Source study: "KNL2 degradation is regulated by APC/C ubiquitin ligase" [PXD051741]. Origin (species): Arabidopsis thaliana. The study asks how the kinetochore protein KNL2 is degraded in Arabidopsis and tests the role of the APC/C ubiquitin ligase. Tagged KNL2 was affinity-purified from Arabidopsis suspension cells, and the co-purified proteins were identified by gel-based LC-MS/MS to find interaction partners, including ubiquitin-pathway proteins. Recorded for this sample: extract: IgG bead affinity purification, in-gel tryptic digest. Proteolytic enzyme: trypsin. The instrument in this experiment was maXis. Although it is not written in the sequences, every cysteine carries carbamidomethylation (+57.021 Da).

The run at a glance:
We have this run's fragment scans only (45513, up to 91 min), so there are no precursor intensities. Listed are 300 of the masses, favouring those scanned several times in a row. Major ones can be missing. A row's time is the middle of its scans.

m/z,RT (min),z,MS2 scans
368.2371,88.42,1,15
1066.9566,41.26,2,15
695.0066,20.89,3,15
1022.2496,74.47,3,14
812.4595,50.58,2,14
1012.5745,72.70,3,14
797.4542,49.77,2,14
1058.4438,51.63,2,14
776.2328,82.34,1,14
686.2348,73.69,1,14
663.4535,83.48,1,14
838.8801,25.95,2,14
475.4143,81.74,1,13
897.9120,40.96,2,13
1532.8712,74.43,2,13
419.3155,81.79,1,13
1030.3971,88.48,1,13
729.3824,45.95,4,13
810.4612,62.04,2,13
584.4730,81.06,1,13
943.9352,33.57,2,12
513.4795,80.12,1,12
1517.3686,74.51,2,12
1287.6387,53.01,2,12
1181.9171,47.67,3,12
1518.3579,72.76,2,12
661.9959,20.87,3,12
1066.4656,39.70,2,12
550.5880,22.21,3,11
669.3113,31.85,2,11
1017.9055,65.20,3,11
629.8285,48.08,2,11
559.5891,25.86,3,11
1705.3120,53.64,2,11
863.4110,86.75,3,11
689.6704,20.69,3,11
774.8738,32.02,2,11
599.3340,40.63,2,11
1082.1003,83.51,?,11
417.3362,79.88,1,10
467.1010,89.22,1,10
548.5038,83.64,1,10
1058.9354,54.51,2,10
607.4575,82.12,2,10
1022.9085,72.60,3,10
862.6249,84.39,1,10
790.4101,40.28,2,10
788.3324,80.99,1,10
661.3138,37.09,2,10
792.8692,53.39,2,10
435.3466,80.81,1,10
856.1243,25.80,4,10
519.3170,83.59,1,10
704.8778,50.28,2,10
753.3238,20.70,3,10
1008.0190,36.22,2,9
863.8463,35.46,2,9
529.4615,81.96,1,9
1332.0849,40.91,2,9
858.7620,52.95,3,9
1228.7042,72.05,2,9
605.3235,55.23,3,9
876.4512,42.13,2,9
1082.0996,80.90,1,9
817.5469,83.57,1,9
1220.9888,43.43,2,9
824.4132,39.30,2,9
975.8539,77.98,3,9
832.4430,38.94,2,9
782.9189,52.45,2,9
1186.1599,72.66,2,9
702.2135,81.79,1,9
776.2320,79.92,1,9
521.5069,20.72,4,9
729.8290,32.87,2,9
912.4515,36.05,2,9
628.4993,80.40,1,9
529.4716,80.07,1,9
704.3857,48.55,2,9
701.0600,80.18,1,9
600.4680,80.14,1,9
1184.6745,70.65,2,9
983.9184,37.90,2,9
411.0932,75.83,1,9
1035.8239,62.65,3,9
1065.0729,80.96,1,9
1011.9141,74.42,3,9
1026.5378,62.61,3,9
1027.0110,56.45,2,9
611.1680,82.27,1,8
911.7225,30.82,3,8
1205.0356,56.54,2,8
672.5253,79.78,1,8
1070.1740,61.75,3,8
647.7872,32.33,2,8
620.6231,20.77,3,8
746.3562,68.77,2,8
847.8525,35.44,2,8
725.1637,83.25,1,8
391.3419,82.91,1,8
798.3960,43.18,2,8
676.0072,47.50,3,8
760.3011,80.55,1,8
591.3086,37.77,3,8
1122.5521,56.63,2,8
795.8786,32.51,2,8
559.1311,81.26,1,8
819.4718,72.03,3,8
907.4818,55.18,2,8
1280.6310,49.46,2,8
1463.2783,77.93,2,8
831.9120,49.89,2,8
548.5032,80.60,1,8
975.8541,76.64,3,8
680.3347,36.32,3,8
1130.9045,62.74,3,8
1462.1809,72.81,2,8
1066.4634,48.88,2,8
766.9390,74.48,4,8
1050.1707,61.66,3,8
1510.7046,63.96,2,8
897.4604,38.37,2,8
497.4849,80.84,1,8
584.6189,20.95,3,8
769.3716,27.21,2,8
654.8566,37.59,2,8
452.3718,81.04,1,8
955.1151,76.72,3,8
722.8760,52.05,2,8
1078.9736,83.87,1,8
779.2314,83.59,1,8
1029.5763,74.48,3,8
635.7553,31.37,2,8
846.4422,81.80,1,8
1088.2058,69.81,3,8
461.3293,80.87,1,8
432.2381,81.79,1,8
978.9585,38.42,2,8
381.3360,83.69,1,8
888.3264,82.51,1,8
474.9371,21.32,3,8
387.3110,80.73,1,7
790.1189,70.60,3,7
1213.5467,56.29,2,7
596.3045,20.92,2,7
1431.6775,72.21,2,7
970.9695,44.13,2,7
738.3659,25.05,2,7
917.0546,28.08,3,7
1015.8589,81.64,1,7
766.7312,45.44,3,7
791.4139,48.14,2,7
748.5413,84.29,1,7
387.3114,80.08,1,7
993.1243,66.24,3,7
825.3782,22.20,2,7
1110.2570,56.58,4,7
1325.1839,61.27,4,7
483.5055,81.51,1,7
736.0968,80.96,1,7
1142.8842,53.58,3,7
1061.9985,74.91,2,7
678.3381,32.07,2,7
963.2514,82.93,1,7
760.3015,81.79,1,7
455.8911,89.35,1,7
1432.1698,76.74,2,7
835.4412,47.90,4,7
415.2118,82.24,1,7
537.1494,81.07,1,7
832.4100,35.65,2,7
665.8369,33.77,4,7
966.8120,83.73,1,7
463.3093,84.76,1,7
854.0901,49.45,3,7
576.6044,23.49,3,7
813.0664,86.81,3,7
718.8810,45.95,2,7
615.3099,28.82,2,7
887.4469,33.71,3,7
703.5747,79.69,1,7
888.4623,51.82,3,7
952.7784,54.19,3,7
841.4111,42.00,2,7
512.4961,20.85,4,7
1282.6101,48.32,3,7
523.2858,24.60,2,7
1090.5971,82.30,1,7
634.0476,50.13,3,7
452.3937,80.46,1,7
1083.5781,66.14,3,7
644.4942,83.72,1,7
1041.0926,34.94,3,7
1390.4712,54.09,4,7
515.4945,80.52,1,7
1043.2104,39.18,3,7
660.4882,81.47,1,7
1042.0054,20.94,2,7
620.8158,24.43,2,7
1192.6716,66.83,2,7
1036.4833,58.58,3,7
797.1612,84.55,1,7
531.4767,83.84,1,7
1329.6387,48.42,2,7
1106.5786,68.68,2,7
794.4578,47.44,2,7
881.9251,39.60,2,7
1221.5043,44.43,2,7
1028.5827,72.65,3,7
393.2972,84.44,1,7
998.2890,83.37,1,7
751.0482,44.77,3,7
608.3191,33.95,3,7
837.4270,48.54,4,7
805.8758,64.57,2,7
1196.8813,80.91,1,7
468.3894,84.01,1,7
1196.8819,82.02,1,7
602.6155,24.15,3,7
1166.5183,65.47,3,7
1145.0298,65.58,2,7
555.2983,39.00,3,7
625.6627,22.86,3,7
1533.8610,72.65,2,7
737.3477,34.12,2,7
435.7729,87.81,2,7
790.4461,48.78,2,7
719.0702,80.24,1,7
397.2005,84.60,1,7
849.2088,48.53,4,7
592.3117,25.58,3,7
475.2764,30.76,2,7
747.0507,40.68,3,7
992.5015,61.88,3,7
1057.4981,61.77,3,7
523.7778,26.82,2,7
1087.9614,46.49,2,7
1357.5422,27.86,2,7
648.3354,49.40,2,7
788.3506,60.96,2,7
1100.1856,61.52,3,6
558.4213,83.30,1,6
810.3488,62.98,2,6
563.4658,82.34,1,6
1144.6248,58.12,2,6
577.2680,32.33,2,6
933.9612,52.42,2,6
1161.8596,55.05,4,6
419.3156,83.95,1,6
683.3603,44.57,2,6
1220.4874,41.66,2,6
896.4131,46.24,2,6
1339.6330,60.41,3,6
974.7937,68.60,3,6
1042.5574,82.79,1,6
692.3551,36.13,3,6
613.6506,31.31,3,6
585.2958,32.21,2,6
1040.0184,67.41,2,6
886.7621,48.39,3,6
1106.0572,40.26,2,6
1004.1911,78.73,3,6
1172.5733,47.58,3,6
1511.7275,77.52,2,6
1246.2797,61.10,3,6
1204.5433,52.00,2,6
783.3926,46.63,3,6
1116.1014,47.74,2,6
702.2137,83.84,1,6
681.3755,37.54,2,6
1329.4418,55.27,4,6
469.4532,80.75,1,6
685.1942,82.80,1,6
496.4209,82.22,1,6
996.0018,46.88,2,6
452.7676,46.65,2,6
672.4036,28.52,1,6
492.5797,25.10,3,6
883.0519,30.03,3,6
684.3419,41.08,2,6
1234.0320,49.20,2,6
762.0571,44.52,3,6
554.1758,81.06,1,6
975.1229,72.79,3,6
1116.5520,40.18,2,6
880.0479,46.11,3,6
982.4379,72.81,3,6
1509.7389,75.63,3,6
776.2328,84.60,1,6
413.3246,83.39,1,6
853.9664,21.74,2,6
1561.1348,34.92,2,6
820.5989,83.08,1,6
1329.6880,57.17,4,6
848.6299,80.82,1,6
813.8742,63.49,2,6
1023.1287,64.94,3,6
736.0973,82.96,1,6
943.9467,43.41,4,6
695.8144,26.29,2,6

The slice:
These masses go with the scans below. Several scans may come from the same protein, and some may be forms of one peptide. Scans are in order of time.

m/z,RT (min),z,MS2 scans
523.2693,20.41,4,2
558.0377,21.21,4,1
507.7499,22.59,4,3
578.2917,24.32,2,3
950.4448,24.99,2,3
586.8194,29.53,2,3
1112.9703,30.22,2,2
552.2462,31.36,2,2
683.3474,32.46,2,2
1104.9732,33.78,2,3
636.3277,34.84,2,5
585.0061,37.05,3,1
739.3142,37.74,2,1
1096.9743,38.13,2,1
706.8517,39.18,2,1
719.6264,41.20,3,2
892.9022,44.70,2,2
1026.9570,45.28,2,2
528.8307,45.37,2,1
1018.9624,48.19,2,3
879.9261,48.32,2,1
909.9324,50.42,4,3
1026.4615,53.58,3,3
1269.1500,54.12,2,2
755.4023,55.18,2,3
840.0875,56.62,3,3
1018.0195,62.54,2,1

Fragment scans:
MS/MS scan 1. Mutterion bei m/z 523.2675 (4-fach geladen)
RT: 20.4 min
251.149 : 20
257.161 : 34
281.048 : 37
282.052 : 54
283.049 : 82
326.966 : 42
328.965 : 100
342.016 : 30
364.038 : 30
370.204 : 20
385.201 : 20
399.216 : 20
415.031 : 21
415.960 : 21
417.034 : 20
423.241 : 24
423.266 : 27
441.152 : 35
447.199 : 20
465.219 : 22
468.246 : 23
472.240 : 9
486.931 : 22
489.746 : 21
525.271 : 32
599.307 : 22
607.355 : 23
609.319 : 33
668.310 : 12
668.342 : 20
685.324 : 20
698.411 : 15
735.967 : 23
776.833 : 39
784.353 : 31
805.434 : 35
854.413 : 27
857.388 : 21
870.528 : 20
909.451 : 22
Top hit: unassigned

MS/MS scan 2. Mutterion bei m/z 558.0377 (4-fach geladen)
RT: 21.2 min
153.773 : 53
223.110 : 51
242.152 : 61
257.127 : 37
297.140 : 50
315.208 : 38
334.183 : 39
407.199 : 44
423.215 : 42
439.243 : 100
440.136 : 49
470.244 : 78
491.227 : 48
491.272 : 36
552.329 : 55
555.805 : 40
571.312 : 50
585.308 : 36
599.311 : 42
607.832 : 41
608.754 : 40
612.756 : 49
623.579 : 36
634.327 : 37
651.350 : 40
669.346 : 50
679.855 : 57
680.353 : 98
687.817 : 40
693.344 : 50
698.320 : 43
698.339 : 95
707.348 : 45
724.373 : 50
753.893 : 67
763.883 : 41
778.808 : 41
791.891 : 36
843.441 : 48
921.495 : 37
Top hit: RPAGGLN(+0.98)GFGSHRPASPVTHGR
ID confidence: 80%
Lower-ranked matches: n/a
Protein: Eukaryotic translation initiation factor 4G (EIF4G, Q76E23), if the peptide is right
Fragment assignments:
334.183 → b7++
439.243 → b5
470.244 → y4
552.329 → b6
599.311 → y11-NH3++
607.832 → y11++
651.350 → y12++
679.855 → y13++
707.348 → b8-NH3
724.373 → b8
921.495 → y9

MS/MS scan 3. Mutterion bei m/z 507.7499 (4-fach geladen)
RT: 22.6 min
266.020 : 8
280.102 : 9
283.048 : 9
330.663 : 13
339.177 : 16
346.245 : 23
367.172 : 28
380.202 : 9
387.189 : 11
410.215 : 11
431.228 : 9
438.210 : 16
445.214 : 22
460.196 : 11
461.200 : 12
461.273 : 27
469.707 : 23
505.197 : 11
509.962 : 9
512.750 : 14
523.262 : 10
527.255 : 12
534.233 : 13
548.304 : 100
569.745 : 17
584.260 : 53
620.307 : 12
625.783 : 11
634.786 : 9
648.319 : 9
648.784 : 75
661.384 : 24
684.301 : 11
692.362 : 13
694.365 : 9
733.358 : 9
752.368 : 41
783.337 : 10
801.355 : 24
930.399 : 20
Top hit: SAAHASLNHYDEALSDAKK
ID confidence: 99%
Lower-ranked matches: n/a
Protein: Hsp70-Hsp90 organizing protein 2 (HOP2, Q5XEP2)
Fragment assignments:
339.177 → a4
346.245 → y3
367.172 → b4
387.189 → int ALSD
410.215 → a5
438.210 → b5
445.214 → b9++
461.273 → y4
548.304 → y5
584.260 → b11++
620.307 → b7-H2O
648.784 → b12++
661.384 → y6
684.301 → b13++
752.368 → b8

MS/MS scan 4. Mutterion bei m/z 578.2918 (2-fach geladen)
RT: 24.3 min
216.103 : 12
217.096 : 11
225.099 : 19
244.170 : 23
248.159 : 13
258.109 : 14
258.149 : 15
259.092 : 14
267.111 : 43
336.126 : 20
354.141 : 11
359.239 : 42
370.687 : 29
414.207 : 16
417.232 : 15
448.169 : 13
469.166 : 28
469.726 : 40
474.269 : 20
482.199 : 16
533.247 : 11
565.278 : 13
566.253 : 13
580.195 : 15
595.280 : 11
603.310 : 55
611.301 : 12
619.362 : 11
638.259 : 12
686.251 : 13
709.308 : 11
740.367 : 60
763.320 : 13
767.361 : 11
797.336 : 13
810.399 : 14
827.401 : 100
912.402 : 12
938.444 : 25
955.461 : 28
Top hit: SLQSHEDLAR
ID confidence: 99%
Lower-ranked matches: n/a
Protein: Protein FREE1 (FREE1, Q9ASS2)
Fragment assignments:
225.099 → int SH
267.111 → int HE
354.141 → int SHE
359.239 → y3
370.687 → y6++
414.207 → y7++
469.166 → int SHED
469.726 → y8-NH3++
474.269 → y4
482.199 → int QSHE
603.310 → y5
740.367 → y6
797.336 → b7
827.401 → y7
938.444 → y8-NH3
955.461 → y8

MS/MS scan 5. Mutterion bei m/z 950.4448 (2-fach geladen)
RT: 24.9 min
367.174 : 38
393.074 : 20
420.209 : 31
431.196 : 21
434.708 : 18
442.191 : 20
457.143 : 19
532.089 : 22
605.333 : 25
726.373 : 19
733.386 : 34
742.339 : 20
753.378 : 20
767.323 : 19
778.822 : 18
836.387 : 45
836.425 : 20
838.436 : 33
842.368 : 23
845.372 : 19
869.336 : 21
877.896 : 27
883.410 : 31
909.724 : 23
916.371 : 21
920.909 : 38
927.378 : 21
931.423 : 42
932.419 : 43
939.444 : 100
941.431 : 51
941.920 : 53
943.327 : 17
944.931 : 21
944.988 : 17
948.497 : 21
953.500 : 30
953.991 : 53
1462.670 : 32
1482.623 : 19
Top hit: SAAHASLNHYDEALSDAK
ID confidence: 60%
Lower-ranked matches: n/a
Protein: Hsp70-Hsp90 organizing protein 2 (HOP2, Q5XEP2), if the peptide is right
Fragment assignments:
367.174 → b4
420.209 → y4
733.386 → y7
941.431 → prec-H2O++
941.920 → prec-NH3++
1462.670 → y13

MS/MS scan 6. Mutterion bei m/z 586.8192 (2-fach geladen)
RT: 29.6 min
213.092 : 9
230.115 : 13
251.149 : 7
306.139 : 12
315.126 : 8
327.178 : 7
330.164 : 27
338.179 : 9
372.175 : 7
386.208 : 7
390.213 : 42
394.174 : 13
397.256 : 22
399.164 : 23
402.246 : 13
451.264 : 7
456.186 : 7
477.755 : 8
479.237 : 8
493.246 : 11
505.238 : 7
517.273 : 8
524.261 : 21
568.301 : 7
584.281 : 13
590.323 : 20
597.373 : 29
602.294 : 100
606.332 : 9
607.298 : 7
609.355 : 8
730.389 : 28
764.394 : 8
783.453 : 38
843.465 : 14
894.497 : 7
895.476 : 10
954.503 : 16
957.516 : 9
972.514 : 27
Top hit: TVELKPDWGK
ID confidence: 99%
Lower-ranked matches: n/a
Protein: Hsp70-Hsp90 organizing protein 2 (HOP2, Q5XEP2)
Fragment assignments:
330.164 → b3
390.213 → y3
399.164 → int PDW
456.186 → int PDWG
477.755 → y8-H2O++
505.238 → y4
584.281 → y5-H2O
602.294 → y5
730.389 → y6
843.465 → y7
954.503 → y8-H2O
972.514 → y8

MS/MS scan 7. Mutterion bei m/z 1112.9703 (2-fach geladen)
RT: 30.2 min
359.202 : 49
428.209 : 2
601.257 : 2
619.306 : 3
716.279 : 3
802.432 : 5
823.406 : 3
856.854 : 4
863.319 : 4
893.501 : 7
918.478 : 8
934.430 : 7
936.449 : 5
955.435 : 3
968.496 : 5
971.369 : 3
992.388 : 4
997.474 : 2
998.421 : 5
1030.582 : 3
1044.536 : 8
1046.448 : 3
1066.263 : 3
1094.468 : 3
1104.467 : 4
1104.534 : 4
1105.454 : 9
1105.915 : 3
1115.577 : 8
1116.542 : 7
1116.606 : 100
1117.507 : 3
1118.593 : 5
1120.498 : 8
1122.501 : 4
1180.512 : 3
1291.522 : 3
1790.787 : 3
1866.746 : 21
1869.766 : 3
Top hit: TQQAGDDM(+15.99)EIGEEEM(+15.99)AVPSR
ID confidence: 90%
Lower-ranked matches: n/a
Protein: Hsp70-Hsp90 organizing protein 2 (HOP2, Q5XEP2)
Fragment assignments:
359.202 → y3
601.257 → b6
716.279 → b7
863.319 → b8
934.430 → y8
998.421 → y18++
1046.448 → y9-NH3
1104.467 → prec-NH3++
1105.454 → b10
1120.498 → y10
1291.522 → b12
1866.746 → b17

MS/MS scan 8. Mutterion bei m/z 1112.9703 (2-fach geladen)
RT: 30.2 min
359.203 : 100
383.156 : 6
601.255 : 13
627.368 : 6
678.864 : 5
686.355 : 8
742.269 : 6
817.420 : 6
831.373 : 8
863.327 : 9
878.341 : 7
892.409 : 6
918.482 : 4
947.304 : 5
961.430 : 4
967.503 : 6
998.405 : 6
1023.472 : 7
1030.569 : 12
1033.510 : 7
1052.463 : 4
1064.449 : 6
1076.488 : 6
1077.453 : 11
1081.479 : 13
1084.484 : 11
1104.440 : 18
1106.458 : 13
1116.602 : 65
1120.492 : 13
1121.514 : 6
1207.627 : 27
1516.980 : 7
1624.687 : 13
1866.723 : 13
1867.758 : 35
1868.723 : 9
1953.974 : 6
Same precursor as scan 7 and at about the same time. The peaks in common include that scan's b6, b8, b17, y3, y10 and y18++.
Top hit: TQQAGDDM(+15.99)EIGEEEM(+15.99)AVPSR
ID confidence: 90%
Lower-ranked matches: n/a
Protein: Hsp70-Hsp90 organizing protein 2 (HOP2, Q5XEP2)
Fragment assignments:
359.203 → y3
601.255 → b6
863.327 → b8
998.405 → y18++
1104.440 → prec-NH3++
1120.492 → y10
1624.687 → y14
1866.723 → b17
1867.758 → y17

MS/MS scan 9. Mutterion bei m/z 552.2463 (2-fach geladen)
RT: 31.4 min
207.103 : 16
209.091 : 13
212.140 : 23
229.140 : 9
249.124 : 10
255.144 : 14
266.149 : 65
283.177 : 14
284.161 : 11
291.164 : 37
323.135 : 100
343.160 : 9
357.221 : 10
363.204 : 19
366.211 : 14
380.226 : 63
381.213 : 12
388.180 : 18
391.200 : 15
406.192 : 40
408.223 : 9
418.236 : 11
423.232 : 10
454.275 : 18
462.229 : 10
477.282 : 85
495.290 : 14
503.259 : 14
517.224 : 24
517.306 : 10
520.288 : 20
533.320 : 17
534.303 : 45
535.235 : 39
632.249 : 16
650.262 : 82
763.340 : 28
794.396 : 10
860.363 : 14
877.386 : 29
Top hit: DEAAPVDDGSK
ID confidence: 50%
Lower-ranked matches: n/a
Protein: WPP domain-interacting protein 3 (WIP3, Q94AV5), if the peptide is right
Fragment assignments:
291.164 → y3
388.180 → y4-H2O
406.192 → y4

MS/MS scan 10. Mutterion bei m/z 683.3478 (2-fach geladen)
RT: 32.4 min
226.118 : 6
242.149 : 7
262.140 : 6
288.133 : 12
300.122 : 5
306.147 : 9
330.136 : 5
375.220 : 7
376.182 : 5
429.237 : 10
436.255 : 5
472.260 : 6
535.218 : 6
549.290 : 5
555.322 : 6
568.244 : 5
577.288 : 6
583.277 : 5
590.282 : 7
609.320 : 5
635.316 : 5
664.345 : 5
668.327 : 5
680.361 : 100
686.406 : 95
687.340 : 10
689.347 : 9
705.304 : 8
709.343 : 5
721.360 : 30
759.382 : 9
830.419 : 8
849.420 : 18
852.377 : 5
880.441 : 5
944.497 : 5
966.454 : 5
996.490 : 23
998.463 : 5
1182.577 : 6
Top hit: LAGQFQGSFTGPR
ID confidence: 90%
Lower-ranked matches: n/a
Protein: glutamate dehydrogenase (NADP(+)) (At1g51720, F4I9M9)
Fragment assignments:
242.149 → b3
664.345 → y6
721.360 → y7
849.420 → y8
996.490 → y9

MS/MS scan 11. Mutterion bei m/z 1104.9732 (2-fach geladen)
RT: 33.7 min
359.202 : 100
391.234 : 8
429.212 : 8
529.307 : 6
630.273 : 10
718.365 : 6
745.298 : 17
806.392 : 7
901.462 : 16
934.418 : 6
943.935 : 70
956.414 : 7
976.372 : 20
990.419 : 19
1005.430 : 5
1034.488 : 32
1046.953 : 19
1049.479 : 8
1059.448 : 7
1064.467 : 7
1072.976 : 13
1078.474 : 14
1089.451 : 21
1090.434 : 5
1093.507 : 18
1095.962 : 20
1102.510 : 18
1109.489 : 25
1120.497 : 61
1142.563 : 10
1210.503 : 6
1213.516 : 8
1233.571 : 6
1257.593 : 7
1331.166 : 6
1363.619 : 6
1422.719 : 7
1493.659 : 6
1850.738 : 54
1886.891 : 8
Against scan 7, this peptide measures about 15.99 Da lighter. The peaks in common include that scan's y3, y8 and y10. Shifted by that mass, divided by the ion's charge: that scan's b10 to 1089.451, b17 to 1850.738, y18++ to 990.419.
Top hit: TQQAGDDMEIGEEEM(+15.99)AVPSR
ID confidence: 90%
Lower-ranked matches: n/a
Protein: Hsp70-Hsp90 organizing protein 2 (HOP2, Q5XEP2)
Fragment assignments:
359.202 → y3
429.212 → b4
529.307 → y5
934.418 → y8
976.372 → b9
990.419 → y18++
1072.976 → prec-CH4SO++
1089.451 → b10
1095.962 → prec-H2O++
1120.497 → y10
1233.571 → y11
1493.659 → y13
1850.738 → b17

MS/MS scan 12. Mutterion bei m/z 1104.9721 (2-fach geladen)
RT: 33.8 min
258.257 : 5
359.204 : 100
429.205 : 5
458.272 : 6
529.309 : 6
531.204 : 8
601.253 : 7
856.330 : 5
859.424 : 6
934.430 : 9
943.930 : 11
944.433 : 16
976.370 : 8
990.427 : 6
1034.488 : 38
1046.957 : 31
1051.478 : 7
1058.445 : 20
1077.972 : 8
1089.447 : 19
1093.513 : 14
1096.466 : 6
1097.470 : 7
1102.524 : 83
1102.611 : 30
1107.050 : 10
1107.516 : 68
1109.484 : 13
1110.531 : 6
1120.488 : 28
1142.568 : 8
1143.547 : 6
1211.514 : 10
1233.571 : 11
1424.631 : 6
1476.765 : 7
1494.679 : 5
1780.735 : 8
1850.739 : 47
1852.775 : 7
The same precursor as scan 11 and at about the same time. Shared peaks include that scan's b10, b17, y3, y5, y8, y10, y11 and y18++.
Top hit: TQQAGDDMEIGEEEM(+15.99)AVPSR
ID confidence: 90%
Lower-ranked matches: n/a
Protein: Hsp70-Hsp90 organizing protein 2 (HOP2, Q5XEP2)
Fragment assignments:
359.204 → y3
429.205 → b4
458.272 → y4
529.309 → y5
601.253 → b6
934.430 → y8
976.370 → b9
990.427 → y18++
1089.447 → b10
1096.466 → prec-NH3++
1120.488 → y10
1233.571 → y11
1780.735 → y16
1850.739 → b17

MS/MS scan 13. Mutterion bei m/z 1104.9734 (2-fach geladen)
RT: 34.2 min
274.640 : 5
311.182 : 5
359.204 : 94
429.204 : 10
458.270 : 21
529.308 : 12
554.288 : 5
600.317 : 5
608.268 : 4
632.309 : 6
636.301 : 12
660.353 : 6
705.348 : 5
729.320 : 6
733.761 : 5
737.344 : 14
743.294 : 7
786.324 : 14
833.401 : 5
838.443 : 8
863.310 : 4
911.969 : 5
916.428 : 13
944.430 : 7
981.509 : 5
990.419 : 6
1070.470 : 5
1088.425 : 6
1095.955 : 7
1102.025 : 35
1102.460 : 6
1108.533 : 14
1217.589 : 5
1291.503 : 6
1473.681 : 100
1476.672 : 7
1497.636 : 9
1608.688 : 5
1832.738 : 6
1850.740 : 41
Same precursor as scan 11. A modification may sit on another residue here, which would move the fragments between the two sites. Shared peaks include scan 11's b4, b17, y3, y5 and y18++.
Top hit: TQQAGDDM(+15.99)EIGEEEMAVPSR
ID confidence: 99%
Lower-ranked matches: n/a
Protein: Hsp70-Hsp90 organizing protein 2 (HOP2, Q5XEP2)
Fragment assignments:
359.204 → y3
429.204 → b4
458.270 → y4
529.308 → y5
660.353 → y6
863.310 → b8
990.419 → y18++
1088.425 → b10-NH3
1095.955 → prec-H2O++
1217.589 → y11
1291.503 → b12
1608.688 → y14
1832.738 → b17-H2O
1850.740 → b17

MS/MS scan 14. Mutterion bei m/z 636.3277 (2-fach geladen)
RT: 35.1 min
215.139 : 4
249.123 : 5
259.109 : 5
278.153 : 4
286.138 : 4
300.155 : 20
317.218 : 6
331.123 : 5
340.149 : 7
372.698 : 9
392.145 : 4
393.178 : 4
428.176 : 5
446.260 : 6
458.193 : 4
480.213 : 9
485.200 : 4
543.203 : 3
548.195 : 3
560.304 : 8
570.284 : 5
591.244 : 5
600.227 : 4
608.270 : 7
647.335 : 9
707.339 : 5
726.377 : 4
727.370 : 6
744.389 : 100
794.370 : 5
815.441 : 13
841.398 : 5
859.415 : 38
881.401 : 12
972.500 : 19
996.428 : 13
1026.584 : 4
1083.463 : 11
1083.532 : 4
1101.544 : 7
Top hit: GLEIDPSNEGLK
ID confidence: 99%
Lower-ranked matches: n/a
Protein: Hsp70-Hsp90 organizing protein 2 (HOP2, Q5XEP2)
Fragment assignments:
300.155 → b3
317.218 → y3
331.123 → int SNE
372.698 → y7++
428.176 → int PSNE
446.260 → y4
485.200 → int PSNEG
560.304 → y5
647.335 → y6
726.377 → y7-H2O
744.389 → y7
841.398 → y8-H2O
859.415 → y8
972.500 → y9
1083.532 → y10-H2O
1101.544 → y10

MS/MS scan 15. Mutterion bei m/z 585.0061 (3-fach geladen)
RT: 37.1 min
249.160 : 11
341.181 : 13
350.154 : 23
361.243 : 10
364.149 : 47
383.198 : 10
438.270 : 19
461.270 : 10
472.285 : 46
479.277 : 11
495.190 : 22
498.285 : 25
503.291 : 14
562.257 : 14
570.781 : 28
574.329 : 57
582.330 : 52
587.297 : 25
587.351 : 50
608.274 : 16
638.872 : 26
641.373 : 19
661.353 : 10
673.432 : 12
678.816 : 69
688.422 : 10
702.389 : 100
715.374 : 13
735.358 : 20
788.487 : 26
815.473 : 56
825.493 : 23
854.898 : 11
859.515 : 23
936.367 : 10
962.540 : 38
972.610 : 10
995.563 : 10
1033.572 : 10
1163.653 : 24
Top hit: SLYIIPAHANLVSQVK
ID confidence: 90%
Lower-ranked matches: n/a
Protein: U4/U6 small nuclear ribonucleoprotein PRP4-like protein (LIS, O22212)
Fragment assignments:
461.270 → y4
498.285 → y9++
582.330 → y11++
638.872 → y12++
995.563 → y9
1163.653 → y11
Probably mixed in: TFDMIQEISESENKEDYKK (4+, m/z 584.27): b3 364.149, y3 438.270, b4 495.190, b5 608.274

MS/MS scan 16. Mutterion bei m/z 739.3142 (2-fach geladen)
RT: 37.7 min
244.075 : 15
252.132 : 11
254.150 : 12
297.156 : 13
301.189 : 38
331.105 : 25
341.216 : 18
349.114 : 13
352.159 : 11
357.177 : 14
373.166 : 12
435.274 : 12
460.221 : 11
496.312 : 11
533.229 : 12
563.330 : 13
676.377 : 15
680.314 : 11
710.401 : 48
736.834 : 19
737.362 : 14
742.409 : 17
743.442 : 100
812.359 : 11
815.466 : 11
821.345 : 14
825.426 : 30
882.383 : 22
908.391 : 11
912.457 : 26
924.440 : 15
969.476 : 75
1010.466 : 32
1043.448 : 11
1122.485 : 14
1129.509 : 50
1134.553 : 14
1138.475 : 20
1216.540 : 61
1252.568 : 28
Top hit: CTSCGSDFGAFIR
ID confidence: 99%
Lower-ranked matches: n/a
Protein: Protein FREE1 (FREE1, Q9ASS2)
Fragment assignments:
244.075 → b2-H2O
331.105 → b3-H2O
349.114 → b3
435.274 → y3
563.330 → y5
710.401 → y6
825.426 → y7
912.457 → y8
969.476 → y9
1129.509 → y10
1216.540 → y11

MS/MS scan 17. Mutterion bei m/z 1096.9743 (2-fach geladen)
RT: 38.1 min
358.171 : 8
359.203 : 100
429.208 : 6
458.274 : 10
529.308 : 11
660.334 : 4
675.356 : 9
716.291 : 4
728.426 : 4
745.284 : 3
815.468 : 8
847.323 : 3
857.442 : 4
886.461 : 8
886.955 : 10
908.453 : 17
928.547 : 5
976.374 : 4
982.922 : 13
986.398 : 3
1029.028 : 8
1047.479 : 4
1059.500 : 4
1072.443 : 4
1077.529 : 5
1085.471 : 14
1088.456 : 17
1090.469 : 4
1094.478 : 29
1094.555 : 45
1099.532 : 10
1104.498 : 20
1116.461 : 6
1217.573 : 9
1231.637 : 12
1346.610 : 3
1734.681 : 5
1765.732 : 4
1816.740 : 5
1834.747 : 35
Compared with scan 12, this peptide measures about 16.00 Da lighter. The peaks in common include that scan's b4, b9, y3, y4 and y5. Shifted by that mass: that scan's b17 to 1834.747, y10 to 1104.498, y11 to 1217.573.
Top hit: TQQAGDDMEIGEEEMAVPSR
ID confidence: 99%
Lower-ranked matches: n/a
Protein: Hsp70-Hsp90 organizing protein 2 (HOP2, Q5XEP2)
Fragment assignments:
358.171 → b3
359.203 → y3
429.208 → b4
458.274 → y4
529.308 → y5
716.291 → b7
847.323 → b8
976.374 → b9
1047.479 → y9
1088.456 → prec-NH3++
1104.498 → y10
1217.573 → y11
1346.610 → y12
1816.740 → b17-H2O
1834.747 → b17

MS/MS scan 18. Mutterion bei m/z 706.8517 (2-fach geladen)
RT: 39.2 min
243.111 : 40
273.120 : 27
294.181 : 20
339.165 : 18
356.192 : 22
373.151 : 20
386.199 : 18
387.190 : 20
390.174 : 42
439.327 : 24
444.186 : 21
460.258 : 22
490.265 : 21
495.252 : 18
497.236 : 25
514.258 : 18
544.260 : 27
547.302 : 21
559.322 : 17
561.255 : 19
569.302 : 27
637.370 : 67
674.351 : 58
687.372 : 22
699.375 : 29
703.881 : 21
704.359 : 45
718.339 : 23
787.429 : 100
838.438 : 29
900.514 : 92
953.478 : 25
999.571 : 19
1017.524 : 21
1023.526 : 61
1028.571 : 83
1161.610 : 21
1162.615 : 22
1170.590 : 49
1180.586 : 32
Top hit: NQFANSNPFVFK
ID confidence: 90%
Lower-ranked matches: n/a
Protein: Cleavage and polyadenylation specificity factor subunit 3-I (CPSF73-I, Q9C952)
Fragment assignments:
243.111 → b2
294.181 → y2
373.151 → b3-NH3
390.174 → b3
444.186 → b4-NH3
637.370 → y5
838.438 → y7
1023.526 → y9
1170.590 → y10
Probably mixed in: SANLQILLQEER (2+, m/z 707.39): b3 273.120, b5 514.258, y6 787.429, y7 900.514, y8 1028.571

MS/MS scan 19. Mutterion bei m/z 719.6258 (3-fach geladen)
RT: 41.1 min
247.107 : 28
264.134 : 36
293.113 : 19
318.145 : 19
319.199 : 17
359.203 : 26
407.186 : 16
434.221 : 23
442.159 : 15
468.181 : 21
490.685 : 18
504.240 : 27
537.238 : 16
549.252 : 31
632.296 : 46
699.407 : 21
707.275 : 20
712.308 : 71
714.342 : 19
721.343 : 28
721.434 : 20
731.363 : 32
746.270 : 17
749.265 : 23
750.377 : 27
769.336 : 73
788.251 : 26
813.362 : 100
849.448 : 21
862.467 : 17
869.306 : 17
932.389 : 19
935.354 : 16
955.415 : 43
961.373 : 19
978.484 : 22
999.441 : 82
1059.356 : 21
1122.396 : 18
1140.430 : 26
Top hit: unidentified

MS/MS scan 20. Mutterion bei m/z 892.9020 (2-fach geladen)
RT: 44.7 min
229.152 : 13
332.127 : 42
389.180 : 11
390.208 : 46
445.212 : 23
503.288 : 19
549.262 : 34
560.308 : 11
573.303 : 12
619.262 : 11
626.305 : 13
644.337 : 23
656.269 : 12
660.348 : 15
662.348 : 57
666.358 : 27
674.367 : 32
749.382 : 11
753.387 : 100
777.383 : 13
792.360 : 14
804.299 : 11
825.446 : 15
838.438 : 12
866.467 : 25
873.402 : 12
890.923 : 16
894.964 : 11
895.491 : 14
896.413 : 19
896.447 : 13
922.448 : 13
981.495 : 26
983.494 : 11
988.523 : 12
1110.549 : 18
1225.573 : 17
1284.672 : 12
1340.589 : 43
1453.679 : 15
Top hit: AMEIDDEDISYITNR
ID confidence: 95%
Lower-ranked matches: n/a
Protein: Hsp70-Hsp90 organizing protein 2 (HOP2, Q5XEP2) (or a close relative)
Fragment assignments:
332.127 → b3
390.208 → y3
445.212 → b4
503.288 → y4
666.358 → y5
753.387 → y6
804.299 → b7
866.467 → y7
981.495 → y8
1110.549 → y9
1225.573 → y10
1340.589 → y11
1453.679 → y12

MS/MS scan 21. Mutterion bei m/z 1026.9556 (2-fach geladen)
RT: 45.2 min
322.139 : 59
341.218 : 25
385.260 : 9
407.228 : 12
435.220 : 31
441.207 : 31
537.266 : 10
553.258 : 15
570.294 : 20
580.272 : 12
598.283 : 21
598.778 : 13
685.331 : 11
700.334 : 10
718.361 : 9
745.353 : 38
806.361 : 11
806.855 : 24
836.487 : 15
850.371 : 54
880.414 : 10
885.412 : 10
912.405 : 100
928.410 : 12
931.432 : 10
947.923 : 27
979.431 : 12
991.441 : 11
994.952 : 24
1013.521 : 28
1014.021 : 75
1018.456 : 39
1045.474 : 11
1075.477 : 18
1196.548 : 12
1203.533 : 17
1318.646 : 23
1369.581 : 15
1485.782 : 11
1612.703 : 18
Top hit: ASAPNPFGDAFQGPEM(+15.99)WSK
ID confidence: 99%
Lower-ranked matches: n/a
Protein: Hsp70-Hsp90 organizing protein 2 (HOP2, Q5XEP2)
Fragment assignments:
441.207 → b5
598.778 → y10++
685.331 → b7
806.855 → y14++
850.371 → y7
912.405 → y16++
928.410 → b10
947.923 → y17++
991.441 → y18++
994.952 → prec-CH4SO++
1018.456 → prec-NH3++
1075.477 → b11
1196.548 → y10
1203.533 → b12
1612.703 → y14

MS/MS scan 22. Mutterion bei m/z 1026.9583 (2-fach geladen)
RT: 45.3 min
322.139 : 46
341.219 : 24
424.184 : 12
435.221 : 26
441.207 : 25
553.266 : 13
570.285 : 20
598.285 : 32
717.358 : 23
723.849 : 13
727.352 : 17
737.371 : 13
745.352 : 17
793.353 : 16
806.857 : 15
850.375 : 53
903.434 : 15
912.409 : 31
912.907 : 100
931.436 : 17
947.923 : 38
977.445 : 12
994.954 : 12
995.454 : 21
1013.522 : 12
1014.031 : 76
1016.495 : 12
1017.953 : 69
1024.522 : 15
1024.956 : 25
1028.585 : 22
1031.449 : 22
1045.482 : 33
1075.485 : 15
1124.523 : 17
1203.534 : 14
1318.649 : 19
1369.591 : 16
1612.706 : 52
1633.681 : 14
The same precursor as scan 21 and at about the same time. Recurring here: scan 21's b5, b11, b12, y7, y14, y14++, y16++ and y17++.
Top hit: ASAPNPFGDAFQGPEM(+15.99)WSK
ID confidence: 90%
Lower-ranked matches: n/a
Protein: Hsp70-Hsp90 organizing protein 2 (HOP2, Q5XEP2)
Fragment assignments:
424.184 → b5-NH3
441.207 → b5
793.353 → y6
806.857 → y14++
850.375 → y7
912.409 → y16++
947.923 → y17++
994.954 → prec-CH4SO++
995.454 → prec-CH4SO++ M+1
1017.953 → prec-H2O++
1075.485 → b11
1203.534 → b12
1612.706 → y14
1633.681 → b16

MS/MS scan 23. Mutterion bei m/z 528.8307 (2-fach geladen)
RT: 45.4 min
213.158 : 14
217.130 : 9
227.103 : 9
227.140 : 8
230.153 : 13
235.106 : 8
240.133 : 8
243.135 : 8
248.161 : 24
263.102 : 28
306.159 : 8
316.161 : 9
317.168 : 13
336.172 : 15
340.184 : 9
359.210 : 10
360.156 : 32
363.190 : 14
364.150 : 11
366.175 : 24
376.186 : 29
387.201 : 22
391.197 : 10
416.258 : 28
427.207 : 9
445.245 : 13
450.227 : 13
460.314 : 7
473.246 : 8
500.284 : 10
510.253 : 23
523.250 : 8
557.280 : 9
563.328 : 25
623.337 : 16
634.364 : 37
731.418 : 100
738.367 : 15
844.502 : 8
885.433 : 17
Top hit: VLIPAFALGR
ID confidence: 99%
Lower-ranked matches: n/a
Protein: Cleavage and polyadenylation specificity factor subunit 3-I (CPSF73-I, Q9C952)
Fragment assignments:
213.158 → b2
387.201 → int PAFA
416.258 → y4
500.284 → int PAFAL
563.328 → y5
634.364 → y6
731.418 → y7
844.502 → y8

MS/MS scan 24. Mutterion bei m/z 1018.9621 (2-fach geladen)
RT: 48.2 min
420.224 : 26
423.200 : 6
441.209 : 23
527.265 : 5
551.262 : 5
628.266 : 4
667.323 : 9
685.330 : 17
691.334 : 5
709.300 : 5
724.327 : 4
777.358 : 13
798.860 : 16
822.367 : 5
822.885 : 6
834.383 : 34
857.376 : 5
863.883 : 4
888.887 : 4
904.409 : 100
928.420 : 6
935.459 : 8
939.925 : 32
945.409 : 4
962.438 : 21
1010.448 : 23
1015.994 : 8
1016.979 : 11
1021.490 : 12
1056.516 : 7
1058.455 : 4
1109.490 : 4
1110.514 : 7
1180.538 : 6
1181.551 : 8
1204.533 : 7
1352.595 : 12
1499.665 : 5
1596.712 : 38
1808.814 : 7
Relative to scan 21, the neutral mass is about 15.99 Da lighter. Shared peaks include scan 21's b5, b7 and b10. Moved by the same mass, divided by the ion's charge: scan 21's y7 to 834.383, y10 to 1180.538, y14 to 1596.712, y14++ to 798.860, y16++ to 904.409.
Top hit: ASAPNPFGDAFQGPEMWSK
ID confidence: 99%
Lower-ranked matches: n/a
Protein: Hsp70-Hsp90 organizing protein 2 (HOP2, Q5XEP2)
Fragment assignments:
420.224 → y3
423.200 → b5-H2O
441.209 → b5
551.262 → y4
667.323 → b7-H2O
685.330 → b7
777.358 → y6
798.860 → y14++
834.383 → y7
857.376 → b9
904.409 → y16++
928.420 → b10
939.925 → y17++
945.409 → y8-NH3
962.438 → y8
1010.448 → prec-NH3++
1058.455 → b11-NH3
1180.538 → y10
1181.551 → y10 M+1
1352.595 → y12
1499.665 → y13
1596.712 → y14

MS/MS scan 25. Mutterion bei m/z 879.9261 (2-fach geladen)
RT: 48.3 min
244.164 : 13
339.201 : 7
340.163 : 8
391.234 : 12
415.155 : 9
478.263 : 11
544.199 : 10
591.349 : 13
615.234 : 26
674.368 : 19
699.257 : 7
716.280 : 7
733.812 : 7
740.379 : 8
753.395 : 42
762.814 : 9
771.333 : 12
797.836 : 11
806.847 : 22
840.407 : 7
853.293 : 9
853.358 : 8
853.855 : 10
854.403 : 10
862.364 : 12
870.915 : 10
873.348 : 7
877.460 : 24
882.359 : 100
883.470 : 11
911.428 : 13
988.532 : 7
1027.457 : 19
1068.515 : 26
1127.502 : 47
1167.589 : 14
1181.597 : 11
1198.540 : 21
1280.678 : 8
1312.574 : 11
Top hit: QTNSFLWDSLQVSPH
ID confidence: 60%
Lower-ranked matches: n/a
Protein: Indole-3-acetic acid-amido synthetase GH3.15 (GH3.15, Q8GZ29), if the peptide is right
Fragment assignments:
340.163 → y3
870.915 → prec-H2O++
1068.515 → y9
1181.597 → y10

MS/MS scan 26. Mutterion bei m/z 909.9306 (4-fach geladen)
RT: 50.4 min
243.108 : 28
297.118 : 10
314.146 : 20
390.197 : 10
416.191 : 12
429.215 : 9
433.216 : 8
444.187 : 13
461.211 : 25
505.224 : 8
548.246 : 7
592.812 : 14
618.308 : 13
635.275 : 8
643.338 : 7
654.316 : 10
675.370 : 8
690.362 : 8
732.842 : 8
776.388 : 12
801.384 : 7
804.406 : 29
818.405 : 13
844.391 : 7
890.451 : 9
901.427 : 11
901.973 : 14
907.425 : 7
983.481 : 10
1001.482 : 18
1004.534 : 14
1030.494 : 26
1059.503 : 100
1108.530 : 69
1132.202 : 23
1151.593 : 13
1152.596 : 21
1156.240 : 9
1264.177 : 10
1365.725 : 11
Top hit: GNAAFSSGDFDSAVNHFTDAINLTPTNHVLFSNR
ID confidence: 60%
Lower-ranked matches: n/a
Protein: Hsp70-Hsp90 organizing protein 2 (HOP2, Q5XEP2) (or a close relative), if the peptide is right
Fragment assignments:
243.108 → b3
297.118 → b4-NH3
314.146 → b4
433.216 → a5
444.187 → b5-NH3
461.211 → b5
548.246 → b6
592.812 → y10++
635.275 → b7
643.338 → y11++
1001.482 → y27+++
1030.494 → y28+++
1059.503 → y29+++
1108.530 → y30+++
1132.202 → y31+++

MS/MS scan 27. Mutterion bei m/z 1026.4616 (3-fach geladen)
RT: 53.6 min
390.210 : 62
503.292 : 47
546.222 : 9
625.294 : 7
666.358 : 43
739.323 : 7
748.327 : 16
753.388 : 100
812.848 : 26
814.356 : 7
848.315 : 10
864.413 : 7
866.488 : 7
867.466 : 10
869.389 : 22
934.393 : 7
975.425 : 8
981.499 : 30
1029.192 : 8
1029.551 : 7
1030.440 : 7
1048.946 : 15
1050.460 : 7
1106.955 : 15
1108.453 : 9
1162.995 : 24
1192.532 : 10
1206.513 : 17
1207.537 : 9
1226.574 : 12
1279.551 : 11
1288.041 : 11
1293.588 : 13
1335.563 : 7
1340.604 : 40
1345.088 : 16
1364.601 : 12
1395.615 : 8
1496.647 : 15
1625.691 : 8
Against scan 20, this peptide measures about 1292.57 Da heavier. Shared peaks include scan 20's y3, y4, y5, y6, y8 and y11.
Top hit: DFETAIQHYSTAMEIDDEDISYITNR
ID confidence: 90%
Lower-ranked matches: n/a
Protein: Hsp70-Hsp90 organizing protein 2 (HOP2, Q5XEP2)
Fragment assignments:
390.210 → y3
503.292 → y4
546.222 → b5-H2O
666.358 → y5
739.323 → b13-H2O++
748.327 → b13++
753.388 → y6
812.848 → b14++
866.488 → y7
869.389 → b15++
975.425 → b17-H2O++
981.499 → y8
1048.946 → b18++
1162.995 → b20++
1192.532 → b10
1206.513 → b21++
1207.537 → y10-H2O
1279.551 → b22-NH3++
1288.041 → b22++
1293.588 → b11
1335.563 → b23-H2O++
1340.604 → y11
1364.601 → b12

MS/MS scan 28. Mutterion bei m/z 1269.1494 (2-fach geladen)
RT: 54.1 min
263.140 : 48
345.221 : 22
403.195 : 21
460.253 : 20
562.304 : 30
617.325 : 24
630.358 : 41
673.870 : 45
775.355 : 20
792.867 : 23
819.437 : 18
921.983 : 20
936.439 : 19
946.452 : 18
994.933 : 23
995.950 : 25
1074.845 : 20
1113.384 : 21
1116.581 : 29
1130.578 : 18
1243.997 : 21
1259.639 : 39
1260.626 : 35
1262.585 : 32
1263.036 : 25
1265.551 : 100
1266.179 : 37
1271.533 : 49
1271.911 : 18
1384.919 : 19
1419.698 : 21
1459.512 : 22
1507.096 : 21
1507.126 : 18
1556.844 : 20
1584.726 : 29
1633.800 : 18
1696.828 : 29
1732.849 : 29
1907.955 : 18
Top hit: LLAETYGQTTTDVLCQIGLDGLR
ID confidence: 55%
Lower-ranked matches: n/a
Protein: Protein FREE1 (FREE1, Q9ASS2), if the peptide is right
Fragment assignments:
345.221 → y3
460.253 → y4
630.358 → y6
1260.626 → prec-NH3++
1907.955 → b17

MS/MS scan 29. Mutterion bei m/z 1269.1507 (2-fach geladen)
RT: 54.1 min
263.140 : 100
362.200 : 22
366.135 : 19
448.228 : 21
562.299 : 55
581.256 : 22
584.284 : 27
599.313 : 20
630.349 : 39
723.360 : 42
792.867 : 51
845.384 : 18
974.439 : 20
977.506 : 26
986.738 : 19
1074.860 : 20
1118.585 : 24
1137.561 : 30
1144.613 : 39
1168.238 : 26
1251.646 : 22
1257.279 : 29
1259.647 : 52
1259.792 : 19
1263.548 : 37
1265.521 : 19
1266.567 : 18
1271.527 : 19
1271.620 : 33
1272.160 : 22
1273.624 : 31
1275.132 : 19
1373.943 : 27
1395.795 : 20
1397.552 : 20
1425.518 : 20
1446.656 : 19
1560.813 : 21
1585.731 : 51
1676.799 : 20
Top hit: LLAETYGQTTTDVLCQIGLDGLR
ID confidence: 60%
Lower-ranked matches: n/a
Protein: Protein FREE1 (FREE1, Q9ASS2), if the peptide is right
Fragment assignments:
630.349 → y6
977.506 → b9
1144.613 → y10
1560.813 → y14

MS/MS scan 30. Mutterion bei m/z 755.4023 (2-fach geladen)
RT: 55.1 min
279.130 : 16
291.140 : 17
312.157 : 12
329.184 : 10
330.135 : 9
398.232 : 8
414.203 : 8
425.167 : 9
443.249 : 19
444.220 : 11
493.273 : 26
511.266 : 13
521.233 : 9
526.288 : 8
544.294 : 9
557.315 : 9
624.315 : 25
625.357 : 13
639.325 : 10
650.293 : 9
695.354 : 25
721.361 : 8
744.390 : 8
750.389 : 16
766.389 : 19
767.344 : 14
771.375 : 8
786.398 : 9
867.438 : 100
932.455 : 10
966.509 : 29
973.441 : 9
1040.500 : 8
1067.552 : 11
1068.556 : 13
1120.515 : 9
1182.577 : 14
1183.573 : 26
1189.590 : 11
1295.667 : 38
Top hit: TLLDTVTAAMFQAK
ID confidence: 99%
Lower-ranked matches: n/a
Protein: Protein FREE1 (FREE1, Q9ASS2)
Fragment assignments:
329.184 → y3-NH3
443.249 → b4
493.273 → y4
526.288 → b5-H2O
544.294 → b5
624.315 → y5
625.357 → b6-H2O
639.325 → y12-H2O++
695.354 → y6
766.389 → y7
867.438 → y8
966.509 → y9
1067.552 → y10
1068.556 → y10 M+1
1182.577 → y11
1295.667 → y12

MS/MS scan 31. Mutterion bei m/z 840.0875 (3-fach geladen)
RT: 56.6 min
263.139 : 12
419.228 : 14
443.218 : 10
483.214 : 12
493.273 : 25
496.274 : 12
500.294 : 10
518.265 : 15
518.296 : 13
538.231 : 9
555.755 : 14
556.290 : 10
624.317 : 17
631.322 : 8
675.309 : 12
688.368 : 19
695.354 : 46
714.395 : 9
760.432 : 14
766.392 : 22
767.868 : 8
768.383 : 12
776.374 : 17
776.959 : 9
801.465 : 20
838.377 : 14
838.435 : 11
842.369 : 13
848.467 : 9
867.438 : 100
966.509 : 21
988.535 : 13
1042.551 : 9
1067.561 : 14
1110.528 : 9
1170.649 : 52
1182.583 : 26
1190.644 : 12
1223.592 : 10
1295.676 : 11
Against scan 30, this peptide measures about 1008.45 Da heavier. Shared peaks include that scan's y5, y6, y7, y8, y9, y10, y11 and y12.
Top hit: LQSNSYTTNTLLDTVTAAMFQAK
ID confidence: 99%
Lower-ranked matches: n/a
Protein: Protein FREE1 (FREE1, Q9ASS2)
Fragment assignments:
493.273 → y4
624.317 → y5
675.309 → b6-H2O
695.354 → y6
766.392 → y7
867.438 → y8
966.509 → y9
1067.561 → y10
1182.583 → y11
1223.592 → b11
1295.676 → y12

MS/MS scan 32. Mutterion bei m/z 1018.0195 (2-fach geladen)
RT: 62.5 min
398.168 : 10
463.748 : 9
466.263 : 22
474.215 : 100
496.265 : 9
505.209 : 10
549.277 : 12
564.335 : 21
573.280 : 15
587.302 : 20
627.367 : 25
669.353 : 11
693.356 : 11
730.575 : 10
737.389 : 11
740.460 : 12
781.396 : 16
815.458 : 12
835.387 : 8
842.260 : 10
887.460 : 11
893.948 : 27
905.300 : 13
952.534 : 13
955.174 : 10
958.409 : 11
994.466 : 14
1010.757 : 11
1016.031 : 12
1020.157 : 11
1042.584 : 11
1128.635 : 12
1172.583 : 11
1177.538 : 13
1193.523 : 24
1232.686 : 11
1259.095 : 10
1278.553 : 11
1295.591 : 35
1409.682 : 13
Top hit: ALLESILTEAMFEIPDDK
ID confidence: 90%
Lower-ranked matches: n/a
Protein: CLP protease regulatory subunit CLPX3, mitochondrial (CLPX3, Q66GN9)
Fragment assignments:
474.215 → y4
587.302 → y5
627.367 → b6
740.460 → b7
952.534 → b9-H2O
994.466 → y8
1278.553 → y11-NH3
1295.591 → y11

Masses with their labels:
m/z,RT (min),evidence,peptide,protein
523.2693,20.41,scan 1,unlabelled,-
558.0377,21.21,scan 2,RPAGGLN(+0.98)GFGSHRPASPVTHGR (uncertain),"EIF4G, if the peptide is right"
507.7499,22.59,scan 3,SAAHASLNHYDEALSDAKK,HOP2
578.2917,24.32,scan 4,SLQSHEDLAR,FREE1
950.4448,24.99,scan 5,SAAHASLNHYDEALSDAK (uncertain),"HOP2, if the peptide is right"
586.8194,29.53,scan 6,TVELKPDWGK,HOP2
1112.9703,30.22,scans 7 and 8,TQQAGDDM(+15.99)EIGEEEM(+15.99)AVPSR,HOP2
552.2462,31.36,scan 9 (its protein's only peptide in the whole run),DEAAPVDDGSK (uncertain),"WIP3, if the peptide is right (rests on one peptide)"
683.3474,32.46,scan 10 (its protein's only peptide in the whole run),LAGQFQGSFTGPR,glutamate dehydrogenase (NADP(+)) (F4I9M9) (rests on one peptide)
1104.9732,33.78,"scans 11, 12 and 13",TQQAGDDM(+15.99)EIGEEEMAVPSR,HOP2
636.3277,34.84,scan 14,GLEIDPSNEGLK,HOP2
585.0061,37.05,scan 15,SLYIIPAHANLVSQVK,LIS
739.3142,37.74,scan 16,CTSCGSDFGAFIR,FREE1
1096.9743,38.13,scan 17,TQQAGDDMEIGEEEMAVPSR,HOP2
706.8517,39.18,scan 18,NQFANSNPFVFK,CPSF73-I
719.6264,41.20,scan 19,unlabelled,-
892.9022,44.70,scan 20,AMEIDDEDISYITNR,HOP2 (or a close relative)
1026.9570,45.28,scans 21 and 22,ASAPNPFGDAFQGPEM(+15.99)WSK,HOP2
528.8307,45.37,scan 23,VLIPAFALGR,CPSF73-I
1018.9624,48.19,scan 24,ASAPNPFGDAFQGPEMWSK,HOP2
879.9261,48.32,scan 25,QTNSFLWDSLQVSPH (uncertain),"GH3.15, if the peptide is right"
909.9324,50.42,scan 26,GNAAFSSGDFDSAVNHFTDAINLTPTNHVLFSNR (uncertain),"HOP2 (or a close relative), if the peptide is right"
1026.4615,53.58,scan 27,DFETAIQHYSTAMEIDDEDISYITNR,HOP2
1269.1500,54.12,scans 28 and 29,LLAETYGQTTTDVLCQIGLDGLR (uncertain),"FREE1, if the peptide is right"
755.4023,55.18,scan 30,TLLDTVTAAMFQAK,FREE1
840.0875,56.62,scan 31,LQSNSYTTNTLLDTVTAAMFQAK,FREE1
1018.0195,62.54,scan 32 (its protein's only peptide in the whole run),ALLESILTEAMFEIPDDK,CLPX3 (rests on one peptide)

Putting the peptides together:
- Scans 3, 6, 7, 8, 11, 12, 13, 14, 17, 20, 21, 22, 24 and 27: 7 peptides of Hsp70-Hsp90 organizing protein 2 (HOP2, Q5XEP2). These scans cover residues 43-71, 96-107, 122-140, 193-212 and 258-283 of its 571 residues. 1 of the peptides could also come from a close relative. Scans 5 and 26 may belong here too.
- Scans 4, 16, 30 and 31: 4 peptides of Protein FREE1 (FREE1, Q9ASS2). These scans cover residues 388-410, 461-473 and 530-539 of its 601 residues. Scans 28 and 29 may belong here too.
- Scans 18 and 23: 2 peptides of Cleavage and polyadenylation specificity factor subunit 3-I (CPSF73-I, Q9C952). These scans cover residues 246-255 and 305-316 of its 693 residues.